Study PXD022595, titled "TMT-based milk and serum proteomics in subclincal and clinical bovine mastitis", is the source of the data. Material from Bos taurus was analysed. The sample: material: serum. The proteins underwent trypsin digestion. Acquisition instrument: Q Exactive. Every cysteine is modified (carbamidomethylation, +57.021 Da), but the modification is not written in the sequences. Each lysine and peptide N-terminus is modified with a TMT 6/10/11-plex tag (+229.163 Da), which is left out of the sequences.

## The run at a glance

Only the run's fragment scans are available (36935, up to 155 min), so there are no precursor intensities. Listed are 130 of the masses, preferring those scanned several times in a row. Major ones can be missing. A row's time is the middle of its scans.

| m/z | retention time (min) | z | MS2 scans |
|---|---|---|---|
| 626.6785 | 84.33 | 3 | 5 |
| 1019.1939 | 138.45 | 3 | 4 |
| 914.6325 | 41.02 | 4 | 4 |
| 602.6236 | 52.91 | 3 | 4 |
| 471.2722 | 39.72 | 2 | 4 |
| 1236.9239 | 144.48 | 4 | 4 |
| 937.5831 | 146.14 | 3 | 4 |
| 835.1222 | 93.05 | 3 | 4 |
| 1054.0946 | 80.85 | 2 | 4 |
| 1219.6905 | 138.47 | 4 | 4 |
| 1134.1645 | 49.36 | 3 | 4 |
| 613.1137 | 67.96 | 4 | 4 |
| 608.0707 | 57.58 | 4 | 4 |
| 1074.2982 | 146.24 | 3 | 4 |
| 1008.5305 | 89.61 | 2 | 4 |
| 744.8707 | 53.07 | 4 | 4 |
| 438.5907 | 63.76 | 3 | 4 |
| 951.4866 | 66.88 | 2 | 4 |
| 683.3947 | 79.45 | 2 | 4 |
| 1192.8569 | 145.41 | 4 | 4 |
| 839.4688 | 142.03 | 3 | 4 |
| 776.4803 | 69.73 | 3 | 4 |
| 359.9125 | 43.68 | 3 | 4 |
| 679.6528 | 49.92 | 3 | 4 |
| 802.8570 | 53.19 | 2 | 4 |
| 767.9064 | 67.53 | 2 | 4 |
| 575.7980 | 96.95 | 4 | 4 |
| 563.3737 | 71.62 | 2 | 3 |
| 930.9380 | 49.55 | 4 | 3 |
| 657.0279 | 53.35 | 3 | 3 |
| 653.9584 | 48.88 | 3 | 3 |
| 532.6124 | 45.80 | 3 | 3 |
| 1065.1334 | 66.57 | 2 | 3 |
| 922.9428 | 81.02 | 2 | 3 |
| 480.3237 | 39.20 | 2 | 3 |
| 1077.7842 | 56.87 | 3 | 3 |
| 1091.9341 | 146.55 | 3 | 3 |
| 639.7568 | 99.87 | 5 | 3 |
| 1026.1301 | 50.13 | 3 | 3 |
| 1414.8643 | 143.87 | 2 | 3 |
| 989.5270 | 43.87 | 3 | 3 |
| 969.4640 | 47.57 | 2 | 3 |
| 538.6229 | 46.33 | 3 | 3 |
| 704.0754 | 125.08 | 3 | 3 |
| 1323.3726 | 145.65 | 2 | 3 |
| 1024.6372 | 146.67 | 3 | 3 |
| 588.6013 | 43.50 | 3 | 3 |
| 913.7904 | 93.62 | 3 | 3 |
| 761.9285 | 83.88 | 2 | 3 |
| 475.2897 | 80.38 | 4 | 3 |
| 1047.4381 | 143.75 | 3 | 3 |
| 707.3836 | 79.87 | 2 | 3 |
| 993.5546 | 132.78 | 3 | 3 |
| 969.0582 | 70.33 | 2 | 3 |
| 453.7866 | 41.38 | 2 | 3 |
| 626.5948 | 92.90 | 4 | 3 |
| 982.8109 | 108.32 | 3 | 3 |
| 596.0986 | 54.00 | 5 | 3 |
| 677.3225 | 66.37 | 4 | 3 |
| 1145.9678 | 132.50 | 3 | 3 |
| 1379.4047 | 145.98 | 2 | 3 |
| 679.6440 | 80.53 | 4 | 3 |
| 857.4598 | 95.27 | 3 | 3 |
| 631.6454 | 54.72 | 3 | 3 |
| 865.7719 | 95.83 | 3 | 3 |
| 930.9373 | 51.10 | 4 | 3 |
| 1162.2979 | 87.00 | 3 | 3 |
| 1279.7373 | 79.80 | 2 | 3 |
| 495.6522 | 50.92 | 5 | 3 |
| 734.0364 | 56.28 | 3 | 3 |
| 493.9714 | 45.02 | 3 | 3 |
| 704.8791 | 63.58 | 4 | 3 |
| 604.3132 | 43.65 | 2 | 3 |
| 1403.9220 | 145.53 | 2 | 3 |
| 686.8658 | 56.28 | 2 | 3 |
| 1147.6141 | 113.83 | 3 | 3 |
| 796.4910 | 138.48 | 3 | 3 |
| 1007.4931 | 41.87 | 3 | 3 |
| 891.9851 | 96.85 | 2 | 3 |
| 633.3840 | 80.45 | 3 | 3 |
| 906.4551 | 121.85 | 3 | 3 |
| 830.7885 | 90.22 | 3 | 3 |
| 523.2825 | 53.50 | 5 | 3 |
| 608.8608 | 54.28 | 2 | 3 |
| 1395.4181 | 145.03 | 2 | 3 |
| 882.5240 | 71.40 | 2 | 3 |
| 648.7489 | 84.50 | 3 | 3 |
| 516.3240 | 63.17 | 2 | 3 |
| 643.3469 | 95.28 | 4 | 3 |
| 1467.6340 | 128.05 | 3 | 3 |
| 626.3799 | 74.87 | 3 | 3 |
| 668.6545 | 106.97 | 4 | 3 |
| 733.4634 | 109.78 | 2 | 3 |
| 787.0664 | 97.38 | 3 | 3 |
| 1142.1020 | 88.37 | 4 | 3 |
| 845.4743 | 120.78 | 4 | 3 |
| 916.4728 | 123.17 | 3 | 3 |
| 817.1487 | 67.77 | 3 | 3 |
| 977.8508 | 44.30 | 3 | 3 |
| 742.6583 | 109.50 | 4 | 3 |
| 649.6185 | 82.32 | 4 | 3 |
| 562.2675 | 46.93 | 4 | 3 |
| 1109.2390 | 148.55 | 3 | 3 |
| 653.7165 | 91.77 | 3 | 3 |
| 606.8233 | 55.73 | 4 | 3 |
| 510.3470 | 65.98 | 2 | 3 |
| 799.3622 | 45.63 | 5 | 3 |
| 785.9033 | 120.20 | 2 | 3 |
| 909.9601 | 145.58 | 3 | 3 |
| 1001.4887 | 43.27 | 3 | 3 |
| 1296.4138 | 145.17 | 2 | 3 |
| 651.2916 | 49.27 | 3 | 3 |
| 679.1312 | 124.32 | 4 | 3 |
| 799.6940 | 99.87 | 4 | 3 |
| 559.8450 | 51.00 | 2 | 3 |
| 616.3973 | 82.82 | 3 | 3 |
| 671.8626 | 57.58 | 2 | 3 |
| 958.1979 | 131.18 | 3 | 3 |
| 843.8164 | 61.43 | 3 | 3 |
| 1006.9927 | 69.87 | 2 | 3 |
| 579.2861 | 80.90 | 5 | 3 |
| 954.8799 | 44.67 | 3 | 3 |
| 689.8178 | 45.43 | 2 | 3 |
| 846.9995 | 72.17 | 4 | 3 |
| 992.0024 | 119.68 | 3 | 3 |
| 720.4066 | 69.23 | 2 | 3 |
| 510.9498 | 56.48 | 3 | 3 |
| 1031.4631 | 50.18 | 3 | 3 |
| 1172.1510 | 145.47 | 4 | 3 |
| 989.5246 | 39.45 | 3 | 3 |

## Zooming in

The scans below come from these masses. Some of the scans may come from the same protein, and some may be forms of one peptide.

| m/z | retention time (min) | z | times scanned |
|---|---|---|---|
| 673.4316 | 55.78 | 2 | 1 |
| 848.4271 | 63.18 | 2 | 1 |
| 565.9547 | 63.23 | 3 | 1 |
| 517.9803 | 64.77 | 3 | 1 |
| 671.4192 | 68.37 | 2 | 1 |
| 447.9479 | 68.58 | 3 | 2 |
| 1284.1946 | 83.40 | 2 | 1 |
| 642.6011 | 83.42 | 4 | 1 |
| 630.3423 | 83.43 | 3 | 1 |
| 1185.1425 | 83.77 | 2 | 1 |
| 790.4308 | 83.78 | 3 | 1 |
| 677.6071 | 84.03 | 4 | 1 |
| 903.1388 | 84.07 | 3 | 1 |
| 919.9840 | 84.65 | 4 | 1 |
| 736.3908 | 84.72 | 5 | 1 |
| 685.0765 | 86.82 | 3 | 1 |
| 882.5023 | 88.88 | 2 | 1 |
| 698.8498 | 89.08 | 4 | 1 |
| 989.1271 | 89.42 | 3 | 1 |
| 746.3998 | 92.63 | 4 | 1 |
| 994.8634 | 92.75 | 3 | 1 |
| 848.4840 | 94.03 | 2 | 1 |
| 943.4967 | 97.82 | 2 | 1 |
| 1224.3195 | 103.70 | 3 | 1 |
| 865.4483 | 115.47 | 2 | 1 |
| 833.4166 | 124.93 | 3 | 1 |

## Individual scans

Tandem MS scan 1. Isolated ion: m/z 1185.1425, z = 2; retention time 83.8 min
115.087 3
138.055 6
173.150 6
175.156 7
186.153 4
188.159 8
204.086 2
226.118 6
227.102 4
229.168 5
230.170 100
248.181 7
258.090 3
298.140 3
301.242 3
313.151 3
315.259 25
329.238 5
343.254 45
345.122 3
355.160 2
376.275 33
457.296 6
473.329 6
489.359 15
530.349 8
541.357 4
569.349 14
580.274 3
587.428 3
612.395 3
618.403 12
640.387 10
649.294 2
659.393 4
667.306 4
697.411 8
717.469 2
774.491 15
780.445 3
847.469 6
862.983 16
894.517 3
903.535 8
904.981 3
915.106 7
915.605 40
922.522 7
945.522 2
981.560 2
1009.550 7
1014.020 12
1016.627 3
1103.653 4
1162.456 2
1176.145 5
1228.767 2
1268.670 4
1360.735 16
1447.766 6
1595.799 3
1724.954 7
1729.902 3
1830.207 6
Annotation: [(376.275, "y(1) +K"), (489.359, "y(2) +I"), (618.403, "y(3) +E"), (717.469, "y(4) +V"), (774.491, "y(5) +G"), (903.535, "y(6) +E"), (1016.627, "y(7) +L"), (1103.653, "y(8) +S"), (1360.735, "y(10) +PC"), (1447.766, "y(11) +S"), (1729.902, "y(14) +GPQ"), (1014.020, "y(17)^2+ +PEA"), (343.254, "b(1) +L"), (569.349, "b(3) +PE"), (640.387, "b(4) +A"), (697.411, "b(5) +G"), (922.522, "b(7) +PQ"), (1009.550, "b(8) +S"), (1595.799, "b(13)"), (315.259, "a(1)"), (541.357, "a(3)"), (612.395, "a(4)"), (981.560, "a(8)"), (1176.145, "prec-18^2+"), (226.118, "PQ internal"), (227.102, "PE internal"), (258.090, "PC internal"), (298.140, "PEA internal"), (313.151, "PQS internal"), (345.122, "SPC internal"), (355.160, "PEAG internal"), (580.274, "PEAGPQ internal"), (230.170, "intact tag")]
Top hit: LPEAGPQSPCSLEGVEIK, very strong
From: Complement factor B (CFB, P81187)

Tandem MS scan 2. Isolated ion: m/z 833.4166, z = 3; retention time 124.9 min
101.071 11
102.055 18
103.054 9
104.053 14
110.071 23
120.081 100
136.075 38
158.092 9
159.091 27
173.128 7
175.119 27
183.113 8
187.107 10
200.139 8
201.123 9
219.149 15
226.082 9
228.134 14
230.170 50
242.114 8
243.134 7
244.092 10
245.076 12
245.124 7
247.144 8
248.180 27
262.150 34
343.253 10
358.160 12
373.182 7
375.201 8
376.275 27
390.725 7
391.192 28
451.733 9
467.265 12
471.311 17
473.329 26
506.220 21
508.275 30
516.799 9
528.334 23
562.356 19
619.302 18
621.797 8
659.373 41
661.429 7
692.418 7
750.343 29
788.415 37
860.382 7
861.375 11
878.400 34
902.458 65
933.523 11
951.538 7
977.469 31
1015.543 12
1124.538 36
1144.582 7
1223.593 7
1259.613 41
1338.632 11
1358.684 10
Annotation: [(175.119, "y(1) +R"), (262.150, "y(2) +S"), (391.192, "y(3) +E"), (506.220, "y(4) +D"), (619.302, "y(5) +L"), (343.253, "b(1) +L"), (471.311, "b(2) +Q"), (528.334, "b(3) +G"), (659.373, "b(4) +M"), (788.415, "b(5) +E"), (902.458, "b(6) +N"), (1015.543, "b(7) +L"), (1144.582, "b(8) +E"), (1259.613, "b(9) +D"), (1358.684, "b(10) +V"), (158.092, "y(1)-17"), (245.124, "y(2)-17"), (373.182, "y(3)-18"), (200.139, "NL-28 internal"), (219.149, "VF-28 internal"), (226.082, "EN-18 internal"), (228.134, "NL internal"), (243.134, "LE internal"), (244.092, "EN internal"), (245.076, "ED internal"), (247.144, "VF internal"), (358.160, "LED internal"), (375.201, "FVQ internal"), (101.071, "immonium Q"), (102.055, "immonium E"), (104.053, "immonium M"), (120.081, "immonium F"), (230.170, "intact tag")]
Top hit: LQGMENLEDVFVQM[+15.9949]LDESR, strong
From: Complement factor B (CFB, P81187)

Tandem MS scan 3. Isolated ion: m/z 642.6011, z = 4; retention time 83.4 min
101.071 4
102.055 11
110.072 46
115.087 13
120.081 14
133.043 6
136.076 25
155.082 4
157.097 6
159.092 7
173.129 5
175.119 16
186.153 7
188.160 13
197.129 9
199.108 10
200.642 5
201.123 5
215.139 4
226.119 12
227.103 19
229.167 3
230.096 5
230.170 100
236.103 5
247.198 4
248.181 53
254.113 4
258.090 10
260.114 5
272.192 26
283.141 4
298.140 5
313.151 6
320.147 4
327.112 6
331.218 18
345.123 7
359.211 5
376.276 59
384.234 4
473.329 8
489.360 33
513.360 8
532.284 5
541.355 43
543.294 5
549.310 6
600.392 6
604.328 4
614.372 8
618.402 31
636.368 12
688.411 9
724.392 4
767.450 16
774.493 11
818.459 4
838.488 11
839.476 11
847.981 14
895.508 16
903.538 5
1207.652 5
Compared with scan 1, the neutral mass is about 198.10 Da heavier. Recurring here: scan 1's y(1), y(2), y(3), y(5) and y(6). Shifted by that mass: scan 1's b(1) to 541.355 (b(3) here), b(3) to 767.450 (b(5) here), b(4) to 838.488 (b(6) here), b(5) to 895.508 (b(7) here), b(8) to 1207.652 (b(10) here).
Annotation: [(376.276, "y(1) +K"), (489.360, "y(2) +I"), (618.402, "y(3) +E"), (774.493, "y(5) +GV"), (903.538, "y(6) +E"), (724.392, "y(11)^2+"), (331.218, "b(1) +T"), (541.355, "b(3) +PL"), (767.450, "b(5) +PE"), (838.488, "b(6) +A"), (895.508, "b(7) +G"), (1207.652, "b(10) +PQS"), (600.392, "y(3)-18"), (513.360, "a(3)"), (226.119, "AGP internal"), (283.141, "GPQ internal"), (298.140, "PEA internal"), (313.151, "PQS internal"), (327.112, "SPC-18 internal"), (345.123, "SPC internal"), (101.071, "immonium Q"), (102.055, "immonium E"), (133.043, "immonium C(cam)"), (230.170, "intact tag")]
Top hit: TPLPEAGPQSPCSLEGVEIK, very strong
From: Complement factor B (CFB, P81187)

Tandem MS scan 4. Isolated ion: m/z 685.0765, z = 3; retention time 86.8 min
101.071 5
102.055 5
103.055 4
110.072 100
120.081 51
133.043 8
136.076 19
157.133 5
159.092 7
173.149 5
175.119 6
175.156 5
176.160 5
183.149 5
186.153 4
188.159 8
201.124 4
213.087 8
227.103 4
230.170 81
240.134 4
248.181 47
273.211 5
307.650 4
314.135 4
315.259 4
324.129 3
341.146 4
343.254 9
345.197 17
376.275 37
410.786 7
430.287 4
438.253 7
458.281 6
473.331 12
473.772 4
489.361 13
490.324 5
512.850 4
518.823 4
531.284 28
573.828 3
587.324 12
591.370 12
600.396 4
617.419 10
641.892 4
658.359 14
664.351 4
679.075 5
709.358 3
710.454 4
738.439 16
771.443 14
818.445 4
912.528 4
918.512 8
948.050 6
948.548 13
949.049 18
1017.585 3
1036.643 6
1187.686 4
Annotation: [(376.275, "y(1) +K"), (410.786, "y(3)^2+ +SK"), (1036.643, "y(5) +SE"), (518.823, "y(5)^2+"), (641.892, "y(7)^2+ +FV"), (345.197, "b(1) +D"), (458.281, "b(2) +I"), (587.324, "b(3) +E"), (658.359, "b(4) +A"), (771.443, "b(5) +L"), (918.512, "b(6) +F"), (1017.585, "b(7) +V"), (430.287, "a(2)"), (679.075, "prec-18^3+"), (102.055, "immonium E"), (120.081, "immonium F"), (230.170, "intact tag")]
Top hit: DIEALFVSESKK, very strong
From: Complement factor B (CFB, P81187)

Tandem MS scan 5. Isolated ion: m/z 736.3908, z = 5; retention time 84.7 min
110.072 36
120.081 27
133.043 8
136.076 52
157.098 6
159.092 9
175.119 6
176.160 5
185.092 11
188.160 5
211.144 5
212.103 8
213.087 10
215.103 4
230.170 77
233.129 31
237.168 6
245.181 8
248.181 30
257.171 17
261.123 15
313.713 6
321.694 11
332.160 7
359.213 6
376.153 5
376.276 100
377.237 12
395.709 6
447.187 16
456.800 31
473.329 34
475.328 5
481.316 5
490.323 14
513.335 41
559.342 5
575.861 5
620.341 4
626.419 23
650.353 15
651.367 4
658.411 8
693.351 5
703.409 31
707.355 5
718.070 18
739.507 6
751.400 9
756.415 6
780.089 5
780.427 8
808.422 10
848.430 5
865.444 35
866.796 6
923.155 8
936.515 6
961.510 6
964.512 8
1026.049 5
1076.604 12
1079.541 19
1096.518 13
Annotation: [(376.276, "y(1) +K"), (513.335, "y(2) +H"), (257.171, "y(2)^2+"), (626.419, "y(3) +I"), (313.713, "y(3)^2+"), (739.507, "y(4) +I"), (475.328, "y(6)^2+ +PL"), (575.861, "y(9)^2+ +SGG"), (1076.604, "y(16)^2+"), (718.070, "y(16)^3+"), (756.415, "y(17)^3+ +D"), (780.089, "y(18)^3+ +A"), (866.796, "y(20)^3+ +PY"), (377.237, "b(1) +F"), (490.323, "b(2) +L"), (650.353, "b(3) +C"), (751.400, "b(4) +T"), (808.422, "b(5) +G"), (865.444, "b(6) +G"), (964.512, "b(7) +V"), (1079.541, "b(8) +D"), (780.427, "a(5)"), (936.515, "a(7)"), (157.098, "GV internal"), (185.092, "DP-28 internal"), (211.144, "PL internal"), (212.103, "PN internal"), (213.087, "DP internal"), (215.103, "VD internal"), (233.129, "PY-28 internal"), (261.123, "PY internal"), (332.160, "PYA internal"), (376.153, "DPY internal"), (447.187, "DPYA internal"), (110.072, "immonium H"), (120.081, "immonium F"), (133.043, "immonium C(cam)"), (136.076, "immonium Y"), (230.170, "intact tag")]
Top hit: FLCTGGVDPYADPNTCKGDSGGPLIIHK picked at isotope +1, very strong
From: Complement factor B (CFB, P81187)

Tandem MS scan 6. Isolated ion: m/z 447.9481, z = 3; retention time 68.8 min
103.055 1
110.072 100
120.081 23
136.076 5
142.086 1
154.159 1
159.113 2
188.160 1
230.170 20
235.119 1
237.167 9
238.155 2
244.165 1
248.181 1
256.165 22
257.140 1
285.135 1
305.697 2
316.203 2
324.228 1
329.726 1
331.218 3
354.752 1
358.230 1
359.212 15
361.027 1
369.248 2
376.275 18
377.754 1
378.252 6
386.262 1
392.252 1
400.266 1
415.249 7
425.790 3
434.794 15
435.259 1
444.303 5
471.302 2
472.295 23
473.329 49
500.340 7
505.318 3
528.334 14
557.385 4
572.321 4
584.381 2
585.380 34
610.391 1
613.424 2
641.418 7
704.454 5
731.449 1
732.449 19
Annotation: [(376.275, "y(1) +K"), (473.329, "y(2) +P"), (237.167, "y(2)^2+"), (610.391, "y(3) +H"), (305.697, "y(3)^2+"), (359.212, "b(1) +E"), (472.295, "b(2) +I"), (585.380, "b(3) +L"), (732.449, "b(4) +F"), (435.259, "b(5)^2+ +H"), (331.218, "a(1)"), (444.303, "a(2)"), (557.385, "a(3)"), (704.454, "a(4)"), (235.119, "HP internal"), (257.140, "FH-28 internal"), (285.135, "FH internal"), (110.072, "immonium H"), (120.081, "immonium F"), (230.170, "intact tag")]
Top hit: EILFHPK, very strong
From: Complement factor B (CFB, P81187)

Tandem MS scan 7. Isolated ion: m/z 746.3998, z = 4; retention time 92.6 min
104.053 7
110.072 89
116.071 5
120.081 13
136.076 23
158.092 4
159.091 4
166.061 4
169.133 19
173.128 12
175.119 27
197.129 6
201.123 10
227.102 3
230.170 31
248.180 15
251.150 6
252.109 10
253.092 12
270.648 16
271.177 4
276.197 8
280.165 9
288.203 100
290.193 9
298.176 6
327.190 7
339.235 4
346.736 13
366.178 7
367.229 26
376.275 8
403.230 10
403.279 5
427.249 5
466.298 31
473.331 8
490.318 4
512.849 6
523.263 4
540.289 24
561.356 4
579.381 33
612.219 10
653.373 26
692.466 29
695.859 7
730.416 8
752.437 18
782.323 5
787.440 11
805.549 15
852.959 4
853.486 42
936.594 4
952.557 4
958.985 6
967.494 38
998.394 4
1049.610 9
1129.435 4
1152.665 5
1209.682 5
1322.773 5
Annotation: [(175.119, "y(1) +R"), (288.203, "y(2) +I"), (403.230, "y(3) +D"), (540.289, "y(4) +H"), (270.648, "y(4)^2+"), (653.373, "y(5) +I"), (327.190, "y(5)^2+"), (752.437, "y(6) +V"), (853.486, "y(7) +T"), (427.249, "y(7)^2+"), (952.557, "y(8) +V"), (1049.610, "y(9) +P"), (367.229, "b(1) +H"), (466.298, "b(2) +V"), (579.381, "b(3) +I"), (290.193, "b(3)^2+"), (692.466, "b(4) +I"), (346.736, "b(4)^2+"), (805.549, "b(5) +I"), (403.279, "b(5)^2+"), (936.594, "b(6) +M"), (1152.665, "b(8) +TD"), (1209.682, "b(9) +G"), (1322.773, "b(10) +L"), (730.416, "b(11)^2+ +H"), (787.440, "b(12)^2+ +N"), (852.959, "b(13)^2+ +M"), (967.494, "b(16)^2+ +GGD"), (158.092, "y(1)-17"), (271.177, "y(2)-17"), (523.263, "y(4)-17"), (958.985, "b(16)-17^2+"), (339.235, "a(1)"), (169.133, "PV-28 internal"), (173.128, "VT-28 internal"), (197.129, "PV internal"), (201.123, "VT internal"), (251.150, "LH internal"), (252.109, "HN internal"), (253.092, "HD internal"), (280.165, "PVT-18 internal"), (298.176, "PVT internal"), (366.178, "IHD internal"), (104.053, "immonium M"), (110.072, "immonium H"), (230.170, "intact tag")]
Top hit: HVIIIMTDGLHNMGGDPVTVIHDIR, very strong
From: Complement factor B (CFB, P81187)

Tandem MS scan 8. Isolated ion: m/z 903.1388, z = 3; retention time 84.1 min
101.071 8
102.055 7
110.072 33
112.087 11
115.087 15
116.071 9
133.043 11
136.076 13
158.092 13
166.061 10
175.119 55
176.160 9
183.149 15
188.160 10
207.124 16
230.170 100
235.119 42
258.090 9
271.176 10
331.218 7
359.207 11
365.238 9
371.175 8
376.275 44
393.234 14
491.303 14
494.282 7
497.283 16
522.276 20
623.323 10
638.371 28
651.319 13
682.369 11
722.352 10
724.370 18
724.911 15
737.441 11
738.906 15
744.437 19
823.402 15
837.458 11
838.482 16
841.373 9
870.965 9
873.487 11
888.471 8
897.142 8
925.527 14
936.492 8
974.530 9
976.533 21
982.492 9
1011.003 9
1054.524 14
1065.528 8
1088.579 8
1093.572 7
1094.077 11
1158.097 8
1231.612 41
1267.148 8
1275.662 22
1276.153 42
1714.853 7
Annotation: [(175.119, "y(1) +R"), (744.437, "y(7)"), (873.487, "y(8) +E"), (974.530, "y(9) +T"), (1231.612, "y(11) +PC"), (1714.853, "y(15)"), (1093.572, "y(19)^2+"), (1158.097, "y(20)^2+ +E"), (393.234, "b(1) +Y"), (522.276, "b(2) +E"), (623.323, "b(3) +T"), (724.370, "b(4) +T"), (837.458, "b(5) +I"), (497.283, "b(6)^2+ +R"), (682.369, "b(9)^2+ +PIC"), (738.906, "b(10)^2+ +L"), (982.492, "b(14)^2+"), (1011.003, "b(15)^2+ +G"), (1054.524, "b(16)^2+ +S"), (1267.148, "b(20)^2+"), (158.092, "y(1)-17"), (271.176, "y(2)-17"), (976.533, "b(6)-17"), (365.238, "a(1)"), (494.282, "a(2)"), (897.142, "prec-18^3+"), (371.175, "PIC internal"), (101.071, "immonium Q"), (102.055, "immonium E"), (112.087, "immonium R-17"), (133.043, "immonium C(cam)"), (136.076, "immonium Y"), (230.170, "intact tag"), (1094.077, "y(19)^2+ 13C")]
Top hit: YETTIRPICLPCTEGSIQALR, very strong
From: Complement factor B (CFB, P81187)

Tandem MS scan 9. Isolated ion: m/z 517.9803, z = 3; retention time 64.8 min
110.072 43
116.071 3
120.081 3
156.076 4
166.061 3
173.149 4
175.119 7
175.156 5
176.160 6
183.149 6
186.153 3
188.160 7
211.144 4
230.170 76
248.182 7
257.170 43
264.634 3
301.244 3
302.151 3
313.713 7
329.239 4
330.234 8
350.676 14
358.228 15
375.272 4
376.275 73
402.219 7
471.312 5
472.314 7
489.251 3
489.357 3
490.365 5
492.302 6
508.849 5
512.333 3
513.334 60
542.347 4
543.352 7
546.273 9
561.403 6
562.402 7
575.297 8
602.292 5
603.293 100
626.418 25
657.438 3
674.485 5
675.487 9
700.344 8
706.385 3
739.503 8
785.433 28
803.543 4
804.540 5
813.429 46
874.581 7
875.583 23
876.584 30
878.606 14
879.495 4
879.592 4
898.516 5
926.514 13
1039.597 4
Annotation: [(376.275, "y(1) +K"), (513.334, "y(2) +H"), (257.170, "y(2)^2+"), (626.418, "y(3) +I"), (313.713, "y(3)^2+"), (739.503, "y(4) +I"), (402.219, "b(2) +GD"), (489.251, "b(3) +S"), (546.273, "b(4) +G"), (603.293, "b(5) +G"), (700.344, "b(6) +P"), (813.429, "b(7) +L"), (926.514, "b(8) +I"), (1039.597, "b(9) +I"), (575.297, "a(5)"), (785.433, "a(7)"), (898.516, "a(8)"), (183.149, "PL-28 internal"), (211.144, "PL internal"), (110.072, "immonium H"), (230.170, "intact tag")]
Top hit: GDSGGPLIIHK, very strong
From: Complement factor B (CFB, P81187)

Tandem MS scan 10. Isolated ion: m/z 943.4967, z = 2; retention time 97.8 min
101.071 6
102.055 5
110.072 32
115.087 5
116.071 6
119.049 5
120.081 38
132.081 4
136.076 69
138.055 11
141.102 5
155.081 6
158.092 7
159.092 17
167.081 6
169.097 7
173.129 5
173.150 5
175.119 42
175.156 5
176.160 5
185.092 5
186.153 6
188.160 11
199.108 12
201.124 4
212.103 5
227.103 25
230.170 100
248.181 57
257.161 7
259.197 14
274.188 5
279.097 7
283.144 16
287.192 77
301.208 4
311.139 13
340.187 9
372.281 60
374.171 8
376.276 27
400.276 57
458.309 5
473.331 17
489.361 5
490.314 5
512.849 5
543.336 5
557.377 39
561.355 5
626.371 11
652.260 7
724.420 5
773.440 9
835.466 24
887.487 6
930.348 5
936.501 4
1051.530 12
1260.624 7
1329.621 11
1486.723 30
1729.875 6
Annotation: [(175.119, "y(1) +R"), (274.188, "y(2) +V"), (458.309, "y(4) +AL"), (557.377, "y(5) +V"), (835.466, "y(7) +YD"), (1260.624, "y(10) +FYD"), (1486.723, "y(12) +PE"), (287.192, "b(1) +G"), (400.276, "b(2) +I"), (626.371, "b(4) +PE"), (773.440, "b(5) +F"), (936.501, "b(6) +Y"), (1051.530, "b(7) +D"), (1329.621, "b(9) +YD"), (158.092, "y(1)-17"), (257.161, "y(2)-17"), (259.197, "a(1)"), (372.281, "a(2)"), (199.108, "PE-28 internal"), (227.103, "PE internal"), (279.097, "YD internal"), (283.144, "FY-28 internal"), (311.139, "FY internal"), (340.187, "IPE internal"), (374.171, "PEF internal"), (652.260, "PEFYD internal"), (102.055, "immonium E"), (120.081, "immonium F"), (136.076, "immonium Y"), (230.170, "intact tag")]
Top hit: GIPEFYDYDVALVR, very strong
From: Complement factor B (CFB, P81187)

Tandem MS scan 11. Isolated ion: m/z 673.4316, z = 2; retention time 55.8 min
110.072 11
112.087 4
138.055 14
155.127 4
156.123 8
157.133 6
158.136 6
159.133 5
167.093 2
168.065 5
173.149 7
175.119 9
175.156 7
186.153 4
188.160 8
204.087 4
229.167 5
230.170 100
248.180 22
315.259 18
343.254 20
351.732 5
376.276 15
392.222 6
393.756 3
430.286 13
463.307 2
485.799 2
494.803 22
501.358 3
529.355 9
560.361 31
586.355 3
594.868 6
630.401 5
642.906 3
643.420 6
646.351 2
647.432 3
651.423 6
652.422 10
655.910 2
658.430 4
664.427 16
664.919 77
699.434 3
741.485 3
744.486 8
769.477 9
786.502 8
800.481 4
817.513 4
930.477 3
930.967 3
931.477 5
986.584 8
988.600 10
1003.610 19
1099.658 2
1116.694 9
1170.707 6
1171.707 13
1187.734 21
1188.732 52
Annotation: [(376.276, "y(1) +K"), (463.307, "y(2) +S"), (560.361, "y(3) +P"), (817.513, "y(5) +TR"), (1003.610, "y(7) +SV"), (343.254, "b(1) +I"), (430.286, "b(2) +S"), (529.355, "b(3) +V"), (630.401, "b(4) +T"), (786.502, "b(5) +R"), (393.756, "b(5)^2+"), (485.799, "b(7)^2+ +PS"), (699.434, "y(4)-17"), (800.481, "y(5)-17"), (986.584, "y(7)-17"), (769.477, "b(5)-17"), (315.259, "a(1)"), (501.358, "a(3)"), (664.427, "prec-18^2+"), (664.919, "prec-17^2+"), (112.087, "immonium R-17"), (230.170, "intact tag")]
Top hit: ISVTRPSK, very strong
From: Complement factor B (CFB, P81187)

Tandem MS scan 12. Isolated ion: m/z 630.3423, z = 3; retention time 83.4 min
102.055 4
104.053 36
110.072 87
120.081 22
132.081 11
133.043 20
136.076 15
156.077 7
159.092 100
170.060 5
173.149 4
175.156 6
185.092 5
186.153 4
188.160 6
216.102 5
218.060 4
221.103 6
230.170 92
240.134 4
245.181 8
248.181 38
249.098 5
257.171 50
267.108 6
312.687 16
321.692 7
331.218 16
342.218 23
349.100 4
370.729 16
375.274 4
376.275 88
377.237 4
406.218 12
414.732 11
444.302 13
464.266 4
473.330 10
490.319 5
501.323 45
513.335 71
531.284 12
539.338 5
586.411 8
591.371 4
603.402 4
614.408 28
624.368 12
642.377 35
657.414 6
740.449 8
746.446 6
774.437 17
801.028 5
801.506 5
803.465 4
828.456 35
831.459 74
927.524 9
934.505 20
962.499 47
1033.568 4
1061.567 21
Annotation: [(376.275, "y(1) +K"), (513.335, "y(2) +H"), (257.171, "y(2)^2+"), (642.377, "y(3) +E"), (321.692, "y(3)^2+"), (828.456, "y(4) +W"), (414.732, "y(4)^2+"), (927.524, "y(5) +V"), (464.266, "y(5)^2+"), (331.218, "b(1) +T"), (444.302, "b(2) +L"), (501.323, "b(3) +G"), (614.408, "b(4) +L"), (774.437, "b(5) +C"), (831.459, "b(6) +G"), (962.499, "b(7) +M"), (1061.567, "b(8) +V"), (624.368, "y(3)-18"), (312.687, "y(3)-18^2+"), (406.218, "y(4)-17^2+"), (473.330, "a(3)"), (586.411, "a(4)"), (746.446, "a(5)"), (803.465, "a(6)"), (934.505, "a(7)"), (1033.568, "a(8)"), (218.060, "CG internal"), (249.098, "EH-18 internal"), (267.108, "EH internal"), (349.100, "CGM internal"), (102.055, "immonium E"), (104.053, "immonium M"), (110.072, "immonium H"), (133.043, "immonium C(cam)"), (159.092, "immonium W"), (230.170, "intact tag")]
Top hit: TLGLCGMVWEHK, very strong
From: Complement factor B (CFB, P81187)

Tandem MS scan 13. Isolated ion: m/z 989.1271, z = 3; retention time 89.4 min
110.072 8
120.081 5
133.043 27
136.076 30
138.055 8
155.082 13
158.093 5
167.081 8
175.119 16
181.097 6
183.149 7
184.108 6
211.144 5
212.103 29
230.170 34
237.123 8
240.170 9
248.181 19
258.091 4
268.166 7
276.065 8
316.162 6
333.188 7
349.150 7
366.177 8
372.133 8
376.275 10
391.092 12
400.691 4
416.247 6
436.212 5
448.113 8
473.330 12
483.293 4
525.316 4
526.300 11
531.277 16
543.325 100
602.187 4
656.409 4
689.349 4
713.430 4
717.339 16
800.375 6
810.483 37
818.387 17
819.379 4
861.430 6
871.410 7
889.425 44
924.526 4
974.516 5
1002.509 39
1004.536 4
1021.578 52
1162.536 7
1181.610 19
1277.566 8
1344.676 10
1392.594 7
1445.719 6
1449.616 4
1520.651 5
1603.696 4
Annotation: [(175.119, "y(1) +R"), (333.188, "y(3) +GT"), (543.325, "y(5) +PL"), (656.409, "y(6) +I"), (713.430, "y(7) +G"), (810.483, "y(8) +P"), (924.526, "y(9) +N"), (1021.578, "y(10) +P"), (1181.610, "y(11) +C"), (1344.676, "y(12) +Y"), (1445.719, "y(13) +T"), (416.247, "b(1) +W"), (531.277, "b(2) +D"), (717.339, "b(4) +GE"), (818.387, "b(5) +T"), (889.425, "b(6) +A"), (1002.509, "b(7) +I"), (1162.536, "b(8) +C"), (1277.566, "b(9) +D"), (1392.594, "b(10) +D"), (1449.616, "b(11) +G"), (1520.651, "b(12) +A"), (158.093, "y(1)-17"), (316.162, "y(3)-17"), (525.316, "y(5)-18"), (526.300, "y(5)-17"), (800.375, "b(5)-18"), (871.410, "b(6)-18"), (1603.696, "b(13)-18"), (689.349, "a(4)"), (861.430, "a(6)"), (974.516, "a(7)"), (155.082, "PG internal"), (183.149, "IP-28 internal"), (184.108, "PN-28 internal"), (211.144, "IP internal"), (212.103, "PN internal"), (258.091, "CP internal"), (268.166, "PGI internal"), (276.065, "CD internal"), (366.177, "PNPG internal"), (372.133, "CPN internal"), (391.092, "CDD internal"), (448.113, "CDDG internal"), (133.043, "immonium C(cam)"), (136.076, "immonium Y"), (230.170, "intact tag")]
Top hit: WDGETAICDDGATYCPNPGIPLGTR, very strong
From: Complement factor B (CFB, P81187)

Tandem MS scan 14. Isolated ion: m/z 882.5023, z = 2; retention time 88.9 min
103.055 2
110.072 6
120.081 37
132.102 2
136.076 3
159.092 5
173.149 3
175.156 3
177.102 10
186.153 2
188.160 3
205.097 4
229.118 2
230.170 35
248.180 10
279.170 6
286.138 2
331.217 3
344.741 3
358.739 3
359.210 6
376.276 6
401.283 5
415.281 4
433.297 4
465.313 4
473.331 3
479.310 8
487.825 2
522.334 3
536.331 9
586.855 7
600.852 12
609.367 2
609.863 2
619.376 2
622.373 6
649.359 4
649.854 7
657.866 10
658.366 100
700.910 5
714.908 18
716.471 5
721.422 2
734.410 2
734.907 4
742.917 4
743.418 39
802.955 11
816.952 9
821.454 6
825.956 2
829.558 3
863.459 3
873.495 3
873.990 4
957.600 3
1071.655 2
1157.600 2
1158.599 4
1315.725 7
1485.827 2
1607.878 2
Annotation: [(132.102, "y(1) +L"), (279.170, "y(2) +F"), (359.210, "b(1) +E"), (716.471, "b(2) +K"), (829.558, "b(3) +L"), (1071.655, "b(5) +QN"), (536.331, "b(5)^2+"), (600.852, "b(6)^2+ +E"), (1315.725, "b(7) +D"), (658.366, "b(7)^2+"), (714.908, "b(8)^2+ +L"), (1485.827, "b(9) +G"), (743.418, "b(9)^2+"), (816.952, "b(10)^2+ +F"), (649.359, "b(7)-18^2+"), (649.854, "b(7)-17^2+"), (734.410, "b(9)-18^2+"), (734.907, "b(9)-17^2+"), (331.217, "a(1)"), (873.495, "prec-18^2+"), (873.990, "prec-17^2+"), (177.102, "GF-28 internal"), (205.097, "GF internal"), (229.118, "DL internal"), (286.138, "DLG internal"), (120.081, "immonium F"), (230.170, "intact tag")]
Top hit: EKLQNEDLGFL, very strong
From: Complement factor B (CFB, P81187)

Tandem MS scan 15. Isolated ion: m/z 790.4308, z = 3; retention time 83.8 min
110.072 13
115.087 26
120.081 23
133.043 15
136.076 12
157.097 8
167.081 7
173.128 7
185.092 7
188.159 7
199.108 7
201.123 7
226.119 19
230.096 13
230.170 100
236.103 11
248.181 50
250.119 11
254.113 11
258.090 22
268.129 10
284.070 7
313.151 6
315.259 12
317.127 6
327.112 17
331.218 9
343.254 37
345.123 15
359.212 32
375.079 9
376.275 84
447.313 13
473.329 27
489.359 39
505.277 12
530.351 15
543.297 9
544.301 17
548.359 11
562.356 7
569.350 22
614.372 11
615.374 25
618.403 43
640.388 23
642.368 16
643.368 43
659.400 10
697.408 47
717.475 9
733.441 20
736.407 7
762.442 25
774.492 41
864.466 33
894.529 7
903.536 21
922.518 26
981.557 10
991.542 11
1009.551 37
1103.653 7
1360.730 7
Same neutral mass as scan 1, at another charge and at about the same time. The peaks in common include scan 1's y(1), y(2), y(3), y(4), y(5), y(6), y(8) and y(10).
Annotation: [(376.275, "y(1) +K"), (489.359, "y(2) +I"), (618.403, "y(3) +E"), (717.475, "y(4) +V"), (774.492, "y(5) +G"), (903.536, "y(6) +E"), (1103.653, "y(8) +SL"), (1360.730, "y(10) +PC"), (343.254, "b(1) +L"), (569.350, "b(3) +PE"), (640.388, "b(4) +A"), (697.408, "b(5) +G"), (922.518, "b(7) +PQ"), (1009.551, "b(8) +S"), (991.542, "b(8)-18"), (315.259, "a(1)"), (894.529, "a(7)"), (981.557, "a(8)"), (226.119, "AGP internal"), (313.151, "PQS internal"), (327.112, "SPC-18 internal"), (345.123, "SPC internal"), (133.043, "immonium C(cam)"), (230.170, "intact tag")]
Top hit: LPEAGPQSPCSLEGVEIK, very strong
From: Complement factor B (CFB, P81187)

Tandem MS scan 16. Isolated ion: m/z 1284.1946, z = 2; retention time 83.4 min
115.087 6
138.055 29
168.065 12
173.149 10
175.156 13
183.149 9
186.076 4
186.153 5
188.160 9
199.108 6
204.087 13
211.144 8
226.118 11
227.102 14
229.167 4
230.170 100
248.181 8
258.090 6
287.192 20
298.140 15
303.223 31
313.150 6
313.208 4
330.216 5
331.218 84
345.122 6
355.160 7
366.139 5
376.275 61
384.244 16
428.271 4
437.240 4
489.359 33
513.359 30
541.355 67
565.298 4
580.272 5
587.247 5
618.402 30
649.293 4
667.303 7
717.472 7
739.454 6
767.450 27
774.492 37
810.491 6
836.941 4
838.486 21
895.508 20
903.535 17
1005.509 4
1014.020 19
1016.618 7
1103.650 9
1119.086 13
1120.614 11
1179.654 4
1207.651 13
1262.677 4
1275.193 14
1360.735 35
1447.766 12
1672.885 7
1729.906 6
The same neutral mass as scan 3, in a different charge state and at about the same time. Shared peaks include scan 3's b(6), b(7), b(10), y(1), y(2), y(3), y(5) and y(6).
Annotation: [(376.275, "y(1) +K"), (489.359, "y(2) +I"), (618.402, "y(3) +E"), (717.472, "y(4) +V"), (774.492, "y(5) +G"), (903.535, "y(6) +E"), (1016.618, "y(7) +L"), (1103.650, "y(8) +S"), (1360.735, "y(10) +PC"), (1447.766, "y(11) +S"), (1672.885, "y(13) +PQ"), (836.941, "y(13)^2+"), (1729.906, "y(14) +G"), (1014.020, "y(17)^2+ +PEA"), (1119.086, "y(19)^2+ +PL"), (331.218, "b(1) +T"), (428.271, "b(2) +P"), (541.355, "b(3) +L"), (767.450, "b(5) +PE"), (838.486, "b(6) +A"), (895.508, "b(7) +G"), (1120.614, "b(9) +PQ"), (1207.651, "b(10) +S"), (1005.509, "y(17)-17^2+"), (303.223, "a(1)"), (513.359, "a(3)"), (739.454, "a(5)"), (810.491, "a(6)"), (1179.654, "a(10)"), (1275.193, "prec-18^2+"), (183.149, "PL-28 internal"), (199.108, "PE-28 internal"), (211.144, "PL internal"), (226.118, "PQ internal"), (227.102, "PE internal"), (258.090, "PC internal"), (298.140, "PEA internal"), (313.150, "PQS internal"), (345.122, "SPC internal"), (355.160, "PEAG internal"), (437.240, "PLPE internal"), (565.298, "PLPEAG internal"), (580.272, "PEAGPQ internal"), (587.247, "PCSLE internal"), (230.170, "intact tag")]
Top hit: TPLPEAGPQSPCSLEGVEIK, very strong
From: Complement factor B (CFB, P81187)

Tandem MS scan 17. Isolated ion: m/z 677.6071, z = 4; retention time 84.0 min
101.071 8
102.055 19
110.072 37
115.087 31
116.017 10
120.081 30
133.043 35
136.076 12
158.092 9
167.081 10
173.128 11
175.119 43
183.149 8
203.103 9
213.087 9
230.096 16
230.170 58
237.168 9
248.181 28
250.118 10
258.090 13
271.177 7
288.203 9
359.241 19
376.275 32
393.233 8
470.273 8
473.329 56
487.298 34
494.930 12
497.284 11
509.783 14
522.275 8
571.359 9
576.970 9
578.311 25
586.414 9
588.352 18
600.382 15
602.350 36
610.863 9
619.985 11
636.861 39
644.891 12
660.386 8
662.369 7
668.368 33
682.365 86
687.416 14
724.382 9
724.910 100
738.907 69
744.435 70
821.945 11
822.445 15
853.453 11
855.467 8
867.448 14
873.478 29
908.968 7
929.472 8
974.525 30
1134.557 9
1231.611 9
The same neutral mass as scan 8, in a different charge state and at about the same time. Recurring here: that scan's b(6)^2+, b(9)^2+, b(10)^2+, y(1), y(7), y(8), y(9) and y(11).
Annotation: [(175.119, "y(1) +R"), (288.203, "y(2) +L"), (359.241, "y(3) +A"), (487.298, "y(4) +Q"), (600.382, "y(5) +I"), (687.416, "y(6) +S"), (744.435, "y(7) +G"), (873.478, "y(8) +E"), (974.525, "y(9) +T"), (1134.557, "y(10) +C"), (1231.611, "y(11) +P"), (393.233, "b(1) +Y"), (522.275, "b(2) +E"), (497.284, "b(6)^2+"), (602.350, "b(8)^2+ +PI"), (682.365, "b(9)^2+ +C"), (738.907, "b(10)^2+ +L"), (867.448, "b(12)^2+ +PC"), (158.092, "y(1)-17"), (271.177, "y(2)-17"), (470.273, "y(4)-17"), (855.467, "y(8)-18"), (908.968, "b(13)-18^2+"), (203.103, "TT internal"), (230.096, "PC-28 internal"), (258.090, "PC internal"), (101.071, "immonium Q"), (102.055, "immonium E"), (133.043, "immonium C(cam)"), (136.076, "immonium Y"), (230.170, "intact tag")]
Top hit: YETTIRPICLPCTEGSIQALR, very strong
From: Complement factor B (CFB, P81187)

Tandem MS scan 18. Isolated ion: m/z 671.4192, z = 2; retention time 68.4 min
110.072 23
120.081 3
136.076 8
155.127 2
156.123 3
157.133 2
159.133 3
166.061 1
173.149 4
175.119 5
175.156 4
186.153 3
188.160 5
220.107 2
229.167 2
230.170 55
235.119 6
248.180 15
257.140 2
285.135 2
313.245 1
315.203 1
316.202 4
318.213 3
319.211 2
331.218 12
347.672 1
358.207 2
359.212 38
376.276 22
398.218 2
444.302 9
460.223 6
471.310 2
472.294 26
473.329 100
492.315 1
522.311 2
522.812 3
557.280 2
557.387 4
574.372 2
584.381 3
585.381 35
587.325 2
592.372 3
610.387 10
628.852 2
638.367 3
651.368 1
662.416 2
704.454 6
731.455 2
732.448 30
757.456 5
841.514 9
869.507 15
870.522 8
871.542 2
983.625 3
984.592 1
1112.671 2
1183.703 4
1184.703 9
The same neutral mass as scan 6, at another charge and at about the same time. Shared peaks include scan 6's b(1), b(2), b(3), b(4), y(1), y(2) and y(3).
Annotation: [(376.276, "y(1) +K"), (473.329, "y(2) +P"), (610.387, "y(3) +H"), (757.456, "y(4) +F"), (983.625, "y(6) +IL"), (492.315, "y(6)^2+"), (359.212, "b(1) +E"), (472.294, "b(2) +I"), (585.381, "b(3) +L"), (732.448, "b(4) +F"), (869.507, "b(5) +H"), (592.372, "y(3)-18"), (331.218, "a(1)"), (444.302, "a(2)"), (557.387, "a(3)"), (704.454, "a(4)"), (841.514, "a(5)"), (662.416, "prec-18^2+"), (235.119, "HP internal"), (257.140, "FH-28 internal"), (285.135, "FH internal"), (398.218, "LFH internal"), (110.072, "immonium H"), (120.081, "immonium F"), (230.170, "intact tag")]
Top hit: EILFHPK, very strong
From: Complement factor B (CFB, P81187)

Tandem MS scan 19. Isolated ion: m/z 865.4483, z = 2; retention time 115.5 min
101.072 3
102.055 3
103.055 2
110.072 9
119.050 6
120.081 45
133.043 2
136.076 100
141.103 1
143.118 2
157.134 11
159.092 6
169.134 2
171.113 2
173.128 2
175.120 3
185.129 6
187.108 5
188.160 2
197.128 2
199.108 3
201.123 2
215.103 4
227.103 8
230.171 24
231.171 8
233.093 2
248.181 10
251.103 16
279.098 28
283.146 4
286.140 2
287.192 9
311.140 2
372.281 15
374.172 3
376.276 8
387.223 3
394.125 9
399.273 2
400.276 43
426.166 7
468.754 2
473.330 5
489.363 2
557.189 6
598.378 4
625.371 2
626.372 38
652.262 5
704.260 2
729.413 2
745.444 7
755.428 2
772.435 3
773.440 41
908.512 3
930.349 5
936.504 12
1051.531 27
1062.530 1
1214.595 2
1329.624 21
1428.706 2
Relative to scan 10, the neutral mass is about 156.10 Da lighter. Shared peaks include scan 10's b(1), b(2), b(4), b(5), b(6), b(7) and b(9).
Annotation: [(231.171, "y(2) +LV"), (287.192, "b(1) +G"), (400.276, "b(2) +I"), (626.372, "b(4) +PE"), (773.440, "b(5) +F"), (936.504, "b(6) +Y"), (1051.531, "b(7) +D"), (1214.595, "b(8) +Y"), (1329.624, "b(9) +D"), (755.428, "b(5)-18"), (372.281, "a(2)"), (598.378, "a(4)"), (745.444, "a(5)"), (908.512, "a(6)"), (143.118, "VA-28 internal"), (157.134, "AL-28 internal"), (171.113, "VA internal"), (185.129, "AL internal"), (187.108, "DV-28 internal"), (199.108, "PE-28 internal"), (215.103, "DV internal"), (227.103, "PE internal"), (251.103, "YD-28 internal"), (279.098, "YD internal"), (283.146, "FY-28 internal"), (286.140, "DVA internal"), (311.140, "FY internal"), (374.172, "PEF internal"), (394.125, "DYD internal"), (426.166, "FYD internal"), (557.189, "YDYD internal"), (652.262, "PEFYD internal"), (102.055, "immonium E"), (120.081, "immonium F"), (136.076, "immonium Y"), (230.171, "intact tag")]
Top hit: GIPEFYDYDVALV, very strong
From: Complement factor B (CFB, P81187)

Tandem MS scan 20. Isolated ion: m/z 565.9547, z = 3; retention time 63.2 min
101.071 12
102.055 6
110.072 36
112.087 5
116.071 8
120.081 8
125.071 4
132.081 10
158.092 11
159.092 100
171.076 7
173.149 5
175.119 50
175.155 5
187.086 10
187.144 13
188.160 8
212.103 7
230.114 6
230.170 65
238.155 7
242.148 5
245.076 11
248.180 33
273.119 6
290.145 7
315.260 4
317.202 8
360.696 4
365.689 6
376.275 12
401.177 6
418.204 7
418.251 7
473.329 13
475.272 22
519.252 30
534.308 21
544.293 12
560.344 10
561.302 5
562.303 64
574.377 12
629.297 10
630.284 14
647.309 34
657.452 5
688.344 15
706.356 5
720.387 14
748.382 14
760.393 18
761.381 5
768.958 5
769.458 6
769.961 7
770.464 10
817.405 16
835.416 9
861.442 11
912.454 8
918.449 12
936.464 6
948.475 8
Annotation: [(175.119, "y(1) +R"), (290.145, "y(2) +D"), (418.204, "y(3) +Q"), (519.252, "y(4) +T"), (647.309, "y(5) +Q"), (760.393, "y(6) +L"), (861.442, "y(7) +T"), (948.475, "y(8) +S"), (317.202, "b(1) +S"), (418.251, "b(2) +T"), (475.272, "b(3) +G"), (562.303, "b(4) +S"), (748.382, "b(5) +W"), (835.416, "b(6) +S"), (936.464, "b(7) +T"), (158.092, "y(1)-17"), (273.119, "y(2)-17"), (401.177, "y(3)-17"), (629.297, "y(5)-18"), (630.284, "y(5)-17"), (544.293, "b(4)-18"), (817.405, "b(6)-18"), (918.449, "b(7)-18"), (534.308, "a(4)"), (720.387, "a(5)"), (212.103, "QT-18 internal"), (230.114, "QT internal"), (242.148, "LQ internal"), (101.071, "immonium Q"), (112.087, "immonium R-17"), (159.092, "immonium W"), (230.170, "intact tag")]
Top hit: STGSWSTLQTQDR, very strong
From: Complement factor B (CFB, P81187)

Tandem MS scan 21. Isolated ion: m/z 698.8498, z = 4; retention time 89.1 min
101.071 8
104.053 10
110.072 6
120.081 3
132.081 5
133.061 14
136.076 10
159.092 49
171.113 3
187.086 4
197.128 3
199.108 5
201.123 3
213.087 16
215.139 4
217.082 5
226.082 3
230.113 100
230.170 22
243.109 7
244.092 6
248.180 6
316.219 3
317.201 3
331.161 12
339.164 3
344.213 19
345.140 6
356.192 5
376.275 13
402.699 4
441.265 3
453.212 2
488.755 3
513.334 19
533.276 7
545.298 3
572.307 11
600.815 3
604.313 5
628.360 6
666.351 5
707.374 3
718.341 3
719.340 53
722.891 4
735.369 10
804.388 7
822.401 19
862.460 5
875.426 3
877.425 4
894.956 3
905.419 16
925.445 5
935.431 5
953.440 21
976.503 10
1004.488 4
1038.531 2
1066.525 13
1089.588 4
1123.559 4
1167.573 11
Annotation: [(376.275, "y(1) +K"), (513.334, "y(2) +H"), (628.360, "y(3) +D"), (862.460, "y(5) +YA"), (976.503, "y(6) +N"), (488.755, "y(6)^2+"), (1089.588, "y(7) +I"), (545.298, "y(7)^2+"), (666.351, "y(9)^2+ +NQ"), (722.891, "y(10)^2+ +L"), (894.956, "y(13)^2+ +TDQ"), (317.201, "b(1) +S"), (533.276, "b(3) +SE"), (604.313, "b(4) +A"), (719.340, "b(5) +D"), (905.419, "b(6) +W"), (1004.488, "b(7) +V"), (600.815, "y(8)-17^2+"), (877.425, "a(6)"), (345.140, "TDQ internal"), (356.192, "QLN internal"), (101.071, "immonium Q"), (110.072, "immonium H"), (136.076, "immonium Y"), (159.092, "immonium W"), (230.170, "intact tag")]
Top hit: SSEADWVTDQLNQINYADHK, very strong
From: Complement factor B (CFB, P81187)

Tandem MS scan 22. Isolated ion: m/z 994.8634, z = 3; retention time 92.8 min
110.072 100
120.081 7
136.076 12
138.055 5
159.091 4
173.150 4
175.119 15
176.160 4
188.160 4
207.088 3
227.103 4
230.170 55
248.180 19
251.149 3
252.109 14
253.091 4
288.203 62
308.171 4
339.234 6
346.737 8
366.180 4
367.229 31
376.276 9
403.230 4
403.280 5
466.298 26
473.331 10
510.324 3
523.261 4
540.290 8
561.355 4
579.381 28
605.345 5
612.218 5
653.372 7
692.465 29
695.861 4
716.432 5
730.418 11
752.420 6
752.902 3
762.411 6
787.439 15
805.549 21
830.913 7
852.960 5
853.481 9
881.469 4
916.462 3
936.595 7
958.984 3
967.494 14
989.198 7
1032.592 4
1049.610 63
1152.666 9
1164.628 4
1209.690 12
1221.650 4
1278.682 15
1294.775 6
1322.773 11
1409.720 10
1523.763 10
Same neutral mass as scan 7, at another charge and at about the same time. The peaks in common include that scan's b(16)^2+, y(1), y(2), y(3), y(4), y(5), y(7) and y(9).
Annotation: [(175.119, "y(1) +R"), (288.203, "y(2) +I"), (403.230, "y(3) +D"), (540.290, "y(4) +H"), (653.372, "y(5) +I"), (853.481, "y(7) +TV"), (1049.610, "y(9) +PV"), (1164.628, "y(10) +D"), (1221.650, "y(11) +G"), (1278.682, "y(12) +G"), (1409.720, "y(13) +M"), (1523.763, "y(14) +N"), (830.913, "y(15)^2+ +H"), (367.229, "b(1) +H"), (466.298, "b(2) +V"), (579.381, "b(3) +I"), (692.465, "b(4) +I"), (346.737, "b(4)^2+"), (805.549, "b(5) +I"), (403.280, "b(5)^2+"), (936.595, "b(6) +M"), (1152.666, "b(8) +TD"), (1209.690, "b(9) +G"), (605.345, "b(9)^2+"), (1322.773, "b(10) +L"), (730.418, "b(11)^2+ +H"), (787.439, "b(12)^2+ +N"), (852.960, "b(13)^2+ +M"), (881.469, "b(14)^2+ +G"), (967.494, "b(16)^2+ +GD"), (523.261, "y(4)-17"), (1032.592, "y(9)-17"), (958.984, "b(16)-17^2+"), (339.234, "a(1)"), (1294.775, "a(10)"), (989.198, "prec-17^3+"), (251.149, "LH internal"), (252.109, "HN internal"), (253.091, "HD internal"), (308.171, "GLH internal"), (366.180, "IHD internal"), (510.324, "PVTVI internal"), (110.072, "immonium H"), (230.170, "intact tag")]
Top hit: HVIIIMTDGLHNMGGDPVTVIHDIR, very strong
From: Complement factor B (CFB, P81187)

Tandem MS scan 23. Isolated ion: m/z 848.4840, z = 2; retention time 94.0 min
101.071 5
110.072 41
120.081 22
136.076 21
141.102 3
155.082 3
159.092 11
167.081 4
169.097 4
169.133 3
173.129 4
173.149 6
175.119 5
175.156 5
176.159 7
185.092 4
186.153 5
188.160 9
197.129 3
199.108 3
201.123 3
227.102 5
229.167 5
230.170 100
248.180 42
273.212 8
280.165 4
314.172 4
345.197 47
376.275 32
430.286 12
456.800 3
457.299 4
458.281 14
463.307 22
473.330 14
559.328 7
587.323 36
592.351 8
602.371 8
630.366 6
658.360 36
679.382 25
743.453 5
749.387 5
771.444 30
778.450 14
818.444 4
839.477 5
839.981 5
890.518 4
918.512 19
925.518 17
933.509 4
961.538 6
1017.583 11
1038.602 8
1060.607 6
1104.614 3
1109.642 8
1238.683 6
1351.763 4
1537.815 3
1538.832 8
Against scan 4, the neutral mass is about 357.25 Da lighter. Shared peaks include that scan's b(1), b(2), b(3), b(4), b(5), b(6), b(7) and y(1). Moved by the same mass: that scan's y(5) to 679.382 (y(4) here).
Annotation: [(376.275, "y(1) +K"), (463.307, "y(2) +S"), (592.351, "y(3) +E"), (679.382, "y(4) +S"), (778.450, "y(5) +V"), (925.518, "y(6) +F"), (1038.602, "y(7) +L"), (1109.642, "y(8) +A"), (1238.683, "y(9) +E"), (1351.763, "y(10) +I"), (345.197, "b(1) +D"), (458.281, "b(2) +I"), (587.323, "b(3) +E"), (658.360, "b(4) +A"), (771.444, "b(5) +L"), (918.512, "b(6) +F"), (1017.583, "b(7) +V"), (1104.614, "b(8) +S"), (430.286, "a(2)"), (559.328, "a(3)"), (630.366, "a(4)"), (743.453, "a(5)"), (890.518, "a(6)"), (839.477, "prec-18^2+"), (314.172, "IEA internal"), (120.081, "immonium F"), (230.170, "intact tag"), (839.981, "prec-18^2+ 13C")]
Top hit: DIEALFVSESK, very strong
From: Complement factor B (CFB, P81187)

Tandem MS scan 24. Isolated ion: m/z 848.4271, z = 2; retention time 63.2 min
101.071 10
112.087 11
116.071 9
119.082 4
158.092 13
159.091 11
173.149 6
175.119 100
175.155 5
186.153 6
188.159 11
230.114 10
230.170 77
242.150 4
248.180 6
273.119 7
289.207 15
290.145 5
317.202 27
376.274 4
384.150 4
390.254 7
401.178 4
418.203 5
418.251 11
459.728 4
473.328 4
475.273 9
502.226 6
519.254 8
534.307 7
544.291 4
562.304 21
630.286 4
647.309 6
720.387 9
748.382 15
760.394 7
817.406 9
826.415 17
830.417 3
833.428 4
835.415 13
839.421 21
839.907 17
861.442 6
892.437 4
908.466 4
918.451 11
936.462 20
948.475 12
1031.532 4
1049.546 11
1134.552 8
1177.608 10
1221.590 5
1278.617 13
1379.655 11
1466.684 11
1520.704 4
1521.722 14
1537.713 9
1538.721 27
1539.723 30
Same neutral mass as scan 20, in a different charge state and at about the same time. Shared peaks include that scan's y(1), y(2), y(3), y(4), y(5), y(6), y(7) and y(8).
Annotation: [(175.119, "y(1) +R"), (290.145, "y(2) +D"), (418.203, "y(3) +Q"), (519.254, "y(4) +T"), (647.309, "y(5) +Q"), (760.394, "y(6) +L"), (861.442, "y(7) +T"), (948.475, "y(8) +S"), (1134.552, "y(9) +W"), (1221.590, "y(10) +S"), (1278.617, "y(11) +G"), (1379.655, "y(12) +T"), (317.202, "b(1) +S"), (418.251, "b(2) +T"), (475.273, "b(3) +G"), (562.304, "b(4) +S"), (748.382, "b(5) +W"), (835.415, "b(6) +S"), (936.462, "b(7) +T"), (1049.546, "b(8) +L"), (1177.608, "b(9) +Q"), (158.092, "y(1)-17"), (273.119, "y(2)-17"), (401.178, "y(3)-17"), (502.226, "y(4)-17"), (630.286, "y(5)-17"), (544.291, "b(4)-18"), (817.406, "b(6)-18"), (918.451, "b(7)-18"), (1031.532, "b(8)-18"), (289.207, "a(1)"), (390.254, "a(2)"), (534.307, "a(4)"), (720.387, "a(5)"), (908.466, "a(7)"), (839.421, "prec-18^2+"), (839.907, "prec-17^2+"), (230.114, "QT internal"), (242.150, "LQ internal"), (101.071, "immonium Q"), (112.087, "immonium R-17"), (159.091, "immonium W"), (230.170, "intact tag")]
Top hit: STGSWSTLQTQDR, very strong
From: Complement factor B (CFB, P81187)

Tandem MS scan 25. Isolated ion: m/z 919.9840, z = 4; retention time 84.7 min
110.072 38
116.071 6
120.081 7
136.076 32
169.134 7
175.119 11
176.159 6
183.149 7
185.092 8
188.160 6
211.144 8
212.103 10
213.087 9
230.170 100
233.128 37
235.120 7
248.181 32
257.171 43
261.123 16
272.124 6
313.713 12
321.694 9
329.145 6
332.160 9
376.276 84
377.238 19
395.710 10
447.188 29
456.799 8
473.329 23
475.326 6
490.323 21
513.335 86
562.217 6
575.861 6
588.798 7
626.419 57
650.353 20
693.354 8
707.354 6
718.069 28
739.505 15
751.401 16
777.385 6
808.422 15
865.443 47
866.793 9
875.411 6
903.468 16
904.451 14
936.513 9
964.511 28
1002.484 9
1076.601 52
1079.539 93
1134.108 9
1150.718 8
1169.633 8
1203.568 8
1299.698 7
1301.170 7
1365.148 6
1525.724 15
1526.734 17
Compared with scan 9, the neutral mass is about 2124.99 Da heavier. Shared peaks include that scan's y(1), y(2), y(2)^2+, y(3), y(3)^2+ and y(4).
Annotation: [(376.276, "y(1) +K"), (513.335, "y(2) +H"), (257.171, "y(2)^2+"), (626.419, "y(3) +I"), (313.713, "y(3)^2+"), (739.505, "y(4) +I"), (475.326, "y(6)^2+ +PL"), (1150.718, "y(9) +SGG"), (575.861, "y(9)^2+"), (1076.601, "y(16)^2+"), (718.069, "y(16)^3+"), (1134.108, "y(17)^2+ +D"), (1169.633, "y(18)^2+ +A"), (1299.698, "y(20)^2+ +PY"), (866.793, "y(20)^3+"), (377.238, "b(1) +F"), (490.323, "b(2) +L"), (650.353, "b(3) +C"), (751.401, "b(4) +T"), (808.422, "b(5) +G"), (865.443, "b(6) +G"), (964.511, "b(7) +V"), (1079.539, "b(8) +D"), (1525.724, "b(12)"), (936.513, "a(7)"), (183.149, "PL-28 internal"), (185.092, "DP-28 internal"), (211.144, "PL internal"), (212.103, "PN internal"), (213.087, "DP internal"), (233.128, "PY-28 internal"), (261.123, "PY internal"), (272.124, "GVD internal"), (329.145, "GGVD internal"), (332.160, "PYA internal"), (447.188, "DPYA internal"), (110.072, "immonium H"), (120.081, "immonium F"), (136.076, "immonium Y"), (230.170, "intact tag"), (1526.734, "b(12) 13C")]
Top hit: FLCTGGVDPYADPNTCKGDSGGPLIIHK, very strong
From: Complement factor B (CFB, P81187)

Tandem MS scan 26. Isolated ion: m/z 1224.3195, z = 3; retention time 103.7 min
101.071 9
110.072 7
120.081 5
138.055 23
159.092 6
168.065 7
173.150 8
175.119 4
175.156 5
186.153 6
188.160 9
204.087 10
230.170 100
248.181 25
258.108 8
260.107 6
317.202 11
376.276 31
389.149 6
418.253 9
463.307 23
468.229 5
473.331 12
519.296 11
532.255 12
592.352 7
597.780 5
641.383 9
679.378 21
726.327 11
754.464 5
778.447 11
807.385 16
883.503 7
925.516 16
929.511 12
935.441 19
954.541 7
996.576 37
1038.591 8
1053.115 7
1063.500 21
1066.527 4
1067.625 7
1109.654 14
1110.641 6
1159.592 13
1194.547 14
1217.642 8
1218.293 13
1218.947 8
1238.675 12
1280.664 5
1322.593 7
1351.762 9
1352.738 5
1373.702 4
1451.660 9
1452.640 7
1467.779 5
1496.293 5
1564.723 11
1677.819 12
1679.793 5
Annotation: [(376.276, "y(1) +K"), (463.307, "y(2) +S"), (592.352, "y(3) +E"), (679.378, "y(4) +S"), (778.447, "y(5) +V"), (925.516, "y(6) +F"), (1038.591, "y(7) +L"), (1109.654, "y(8) +A"), (1238.675, "y(9) +E"), (1351.762, "y(10) +I"), (996.576, "y(14)^2+"), (1053.115, "y(15)^2+ +L"), (317.202, "b(1) +S"), (418.253, "b(2) +T"), (519.296, "b(3) +T"), (807.385, "b(5) +CQ"), (935.441, "b(6) +Q"), (1063.500, "b(7) +Q"), (1194.547, "b(8) +M"), (1322.593, "b(9) +Q"), (1451.660, "b(10) +E"), (1564.723, "b(11) +L"), (1677.819, "b(12) +L"), (1159.592, "b(16)^2+"), (1280.664, "b(18)^2+ +IE"), (1217.642, "prec-18^3+"), (258.108, "QE internal"), (260.107, "QM internal"), (389.149, "MQE internal"), (641.383, "PAKD internal"), (754.464, "PAKDI internal"), (883.503, "PAKDIE internal"), (101.071, "immonium Q"), (120.081, "immonium F"), (230.170, "intact tag")]
Top hit: STTCQQQMQELLPAKDIEALFVSESK picked at isotope +2, very strong
From: Complement factor B (CFB, P81187)

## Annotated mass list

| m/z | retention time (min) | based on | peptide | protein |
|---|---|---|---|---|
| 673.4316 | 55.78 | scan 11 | ISVTRPSK | CFB |
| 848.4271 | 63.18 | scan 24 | STGSWSTLQTQDR | CFB |
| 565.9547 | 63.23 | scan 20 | STGSWSTLQTQDR | CFB |
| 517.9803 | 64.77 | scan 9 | GDSGGPLIIHK | CFB |
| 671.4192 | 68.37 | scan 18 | EILFHPK | CFB |
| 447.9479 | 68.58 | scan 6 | EILFHPK | CFB |
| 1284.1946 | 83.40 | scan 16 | TPLPEAGPQSPCSLEGVEIK | CFB |
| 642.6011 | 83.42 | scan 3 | TPLPEAGPQSPCSLEGVEIK | CFB |
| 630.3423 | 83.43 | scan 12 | TLGLCGMVWEHK | CFB |
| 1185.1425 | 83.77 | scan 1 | LPEAGPQSPCSLEGVEIK | CFB |
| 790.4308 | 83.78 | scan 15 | LPEAGPQSPCSLEGVEIK | CFB |
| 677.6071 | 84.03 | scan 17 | YETTIRPICLPCTEGSIQALR | CFB |
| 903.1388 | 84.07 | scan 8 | YETTIRPICLPCTEGSIQALR | CFB |
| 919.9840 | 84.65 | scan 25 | FLCTGGVDPYADPNTCKGDSGGPLIIHK | CFB |
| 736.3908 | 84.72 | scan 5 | FLCTGGVDPYADPNTCKGDSGGPLIIHK picked at isotope +1 | CFB |
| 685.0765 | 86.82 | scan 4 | DIEALFVSESKK | CFB |
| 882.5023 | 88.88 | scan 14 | EKLQNEDLGFL | CFB |
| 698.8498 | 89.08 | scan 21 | SSEADWVTDQLNQINYADHK | CFB |
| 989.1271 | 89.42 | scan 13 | WDGETAICDDGATYCPNPGIPLGTR | CFB |
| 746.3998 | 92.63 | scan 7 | HVIIIMTDGLHNMGGDPVTVIHDIR | CFB |
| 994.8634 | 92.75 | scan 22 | HVIIIMTDGLHNMGGDPVTVIHDIR | CFB |
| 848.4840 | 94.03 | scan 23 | DIEALFVSESK | CFB |
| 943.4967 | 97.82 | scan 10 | GIPEFYDYDVALVR | CFB |
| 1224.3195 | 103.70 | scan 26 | STTCQQQMQELLPAKDIEALFVSESK picked at isotope +2 | CFB |
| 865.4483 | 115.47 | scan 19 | GIPEFYDYDVALV | CFB |
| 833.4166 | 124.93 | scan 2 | LQGMENLEDVFVQM[+15.9949]LDESR | CFB |

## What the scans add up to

- Scans 1, 2, 3, 4, 5, 6, 7, 8, 9, 10, 11, 12, 13, 14, 15, 16, 17, 18, 19, 20, 21, 22, 23, 24, 25 and 26: 19 peptides of Complement factor B (CFB, P81187). These scans cover residues 26-45, 78-90, 151-175, 329-348, 382-406, 455-485, 499-506, 552-558, 568-581, 588-608, 612-638, 680-707 and 751-761 of its 761 residues.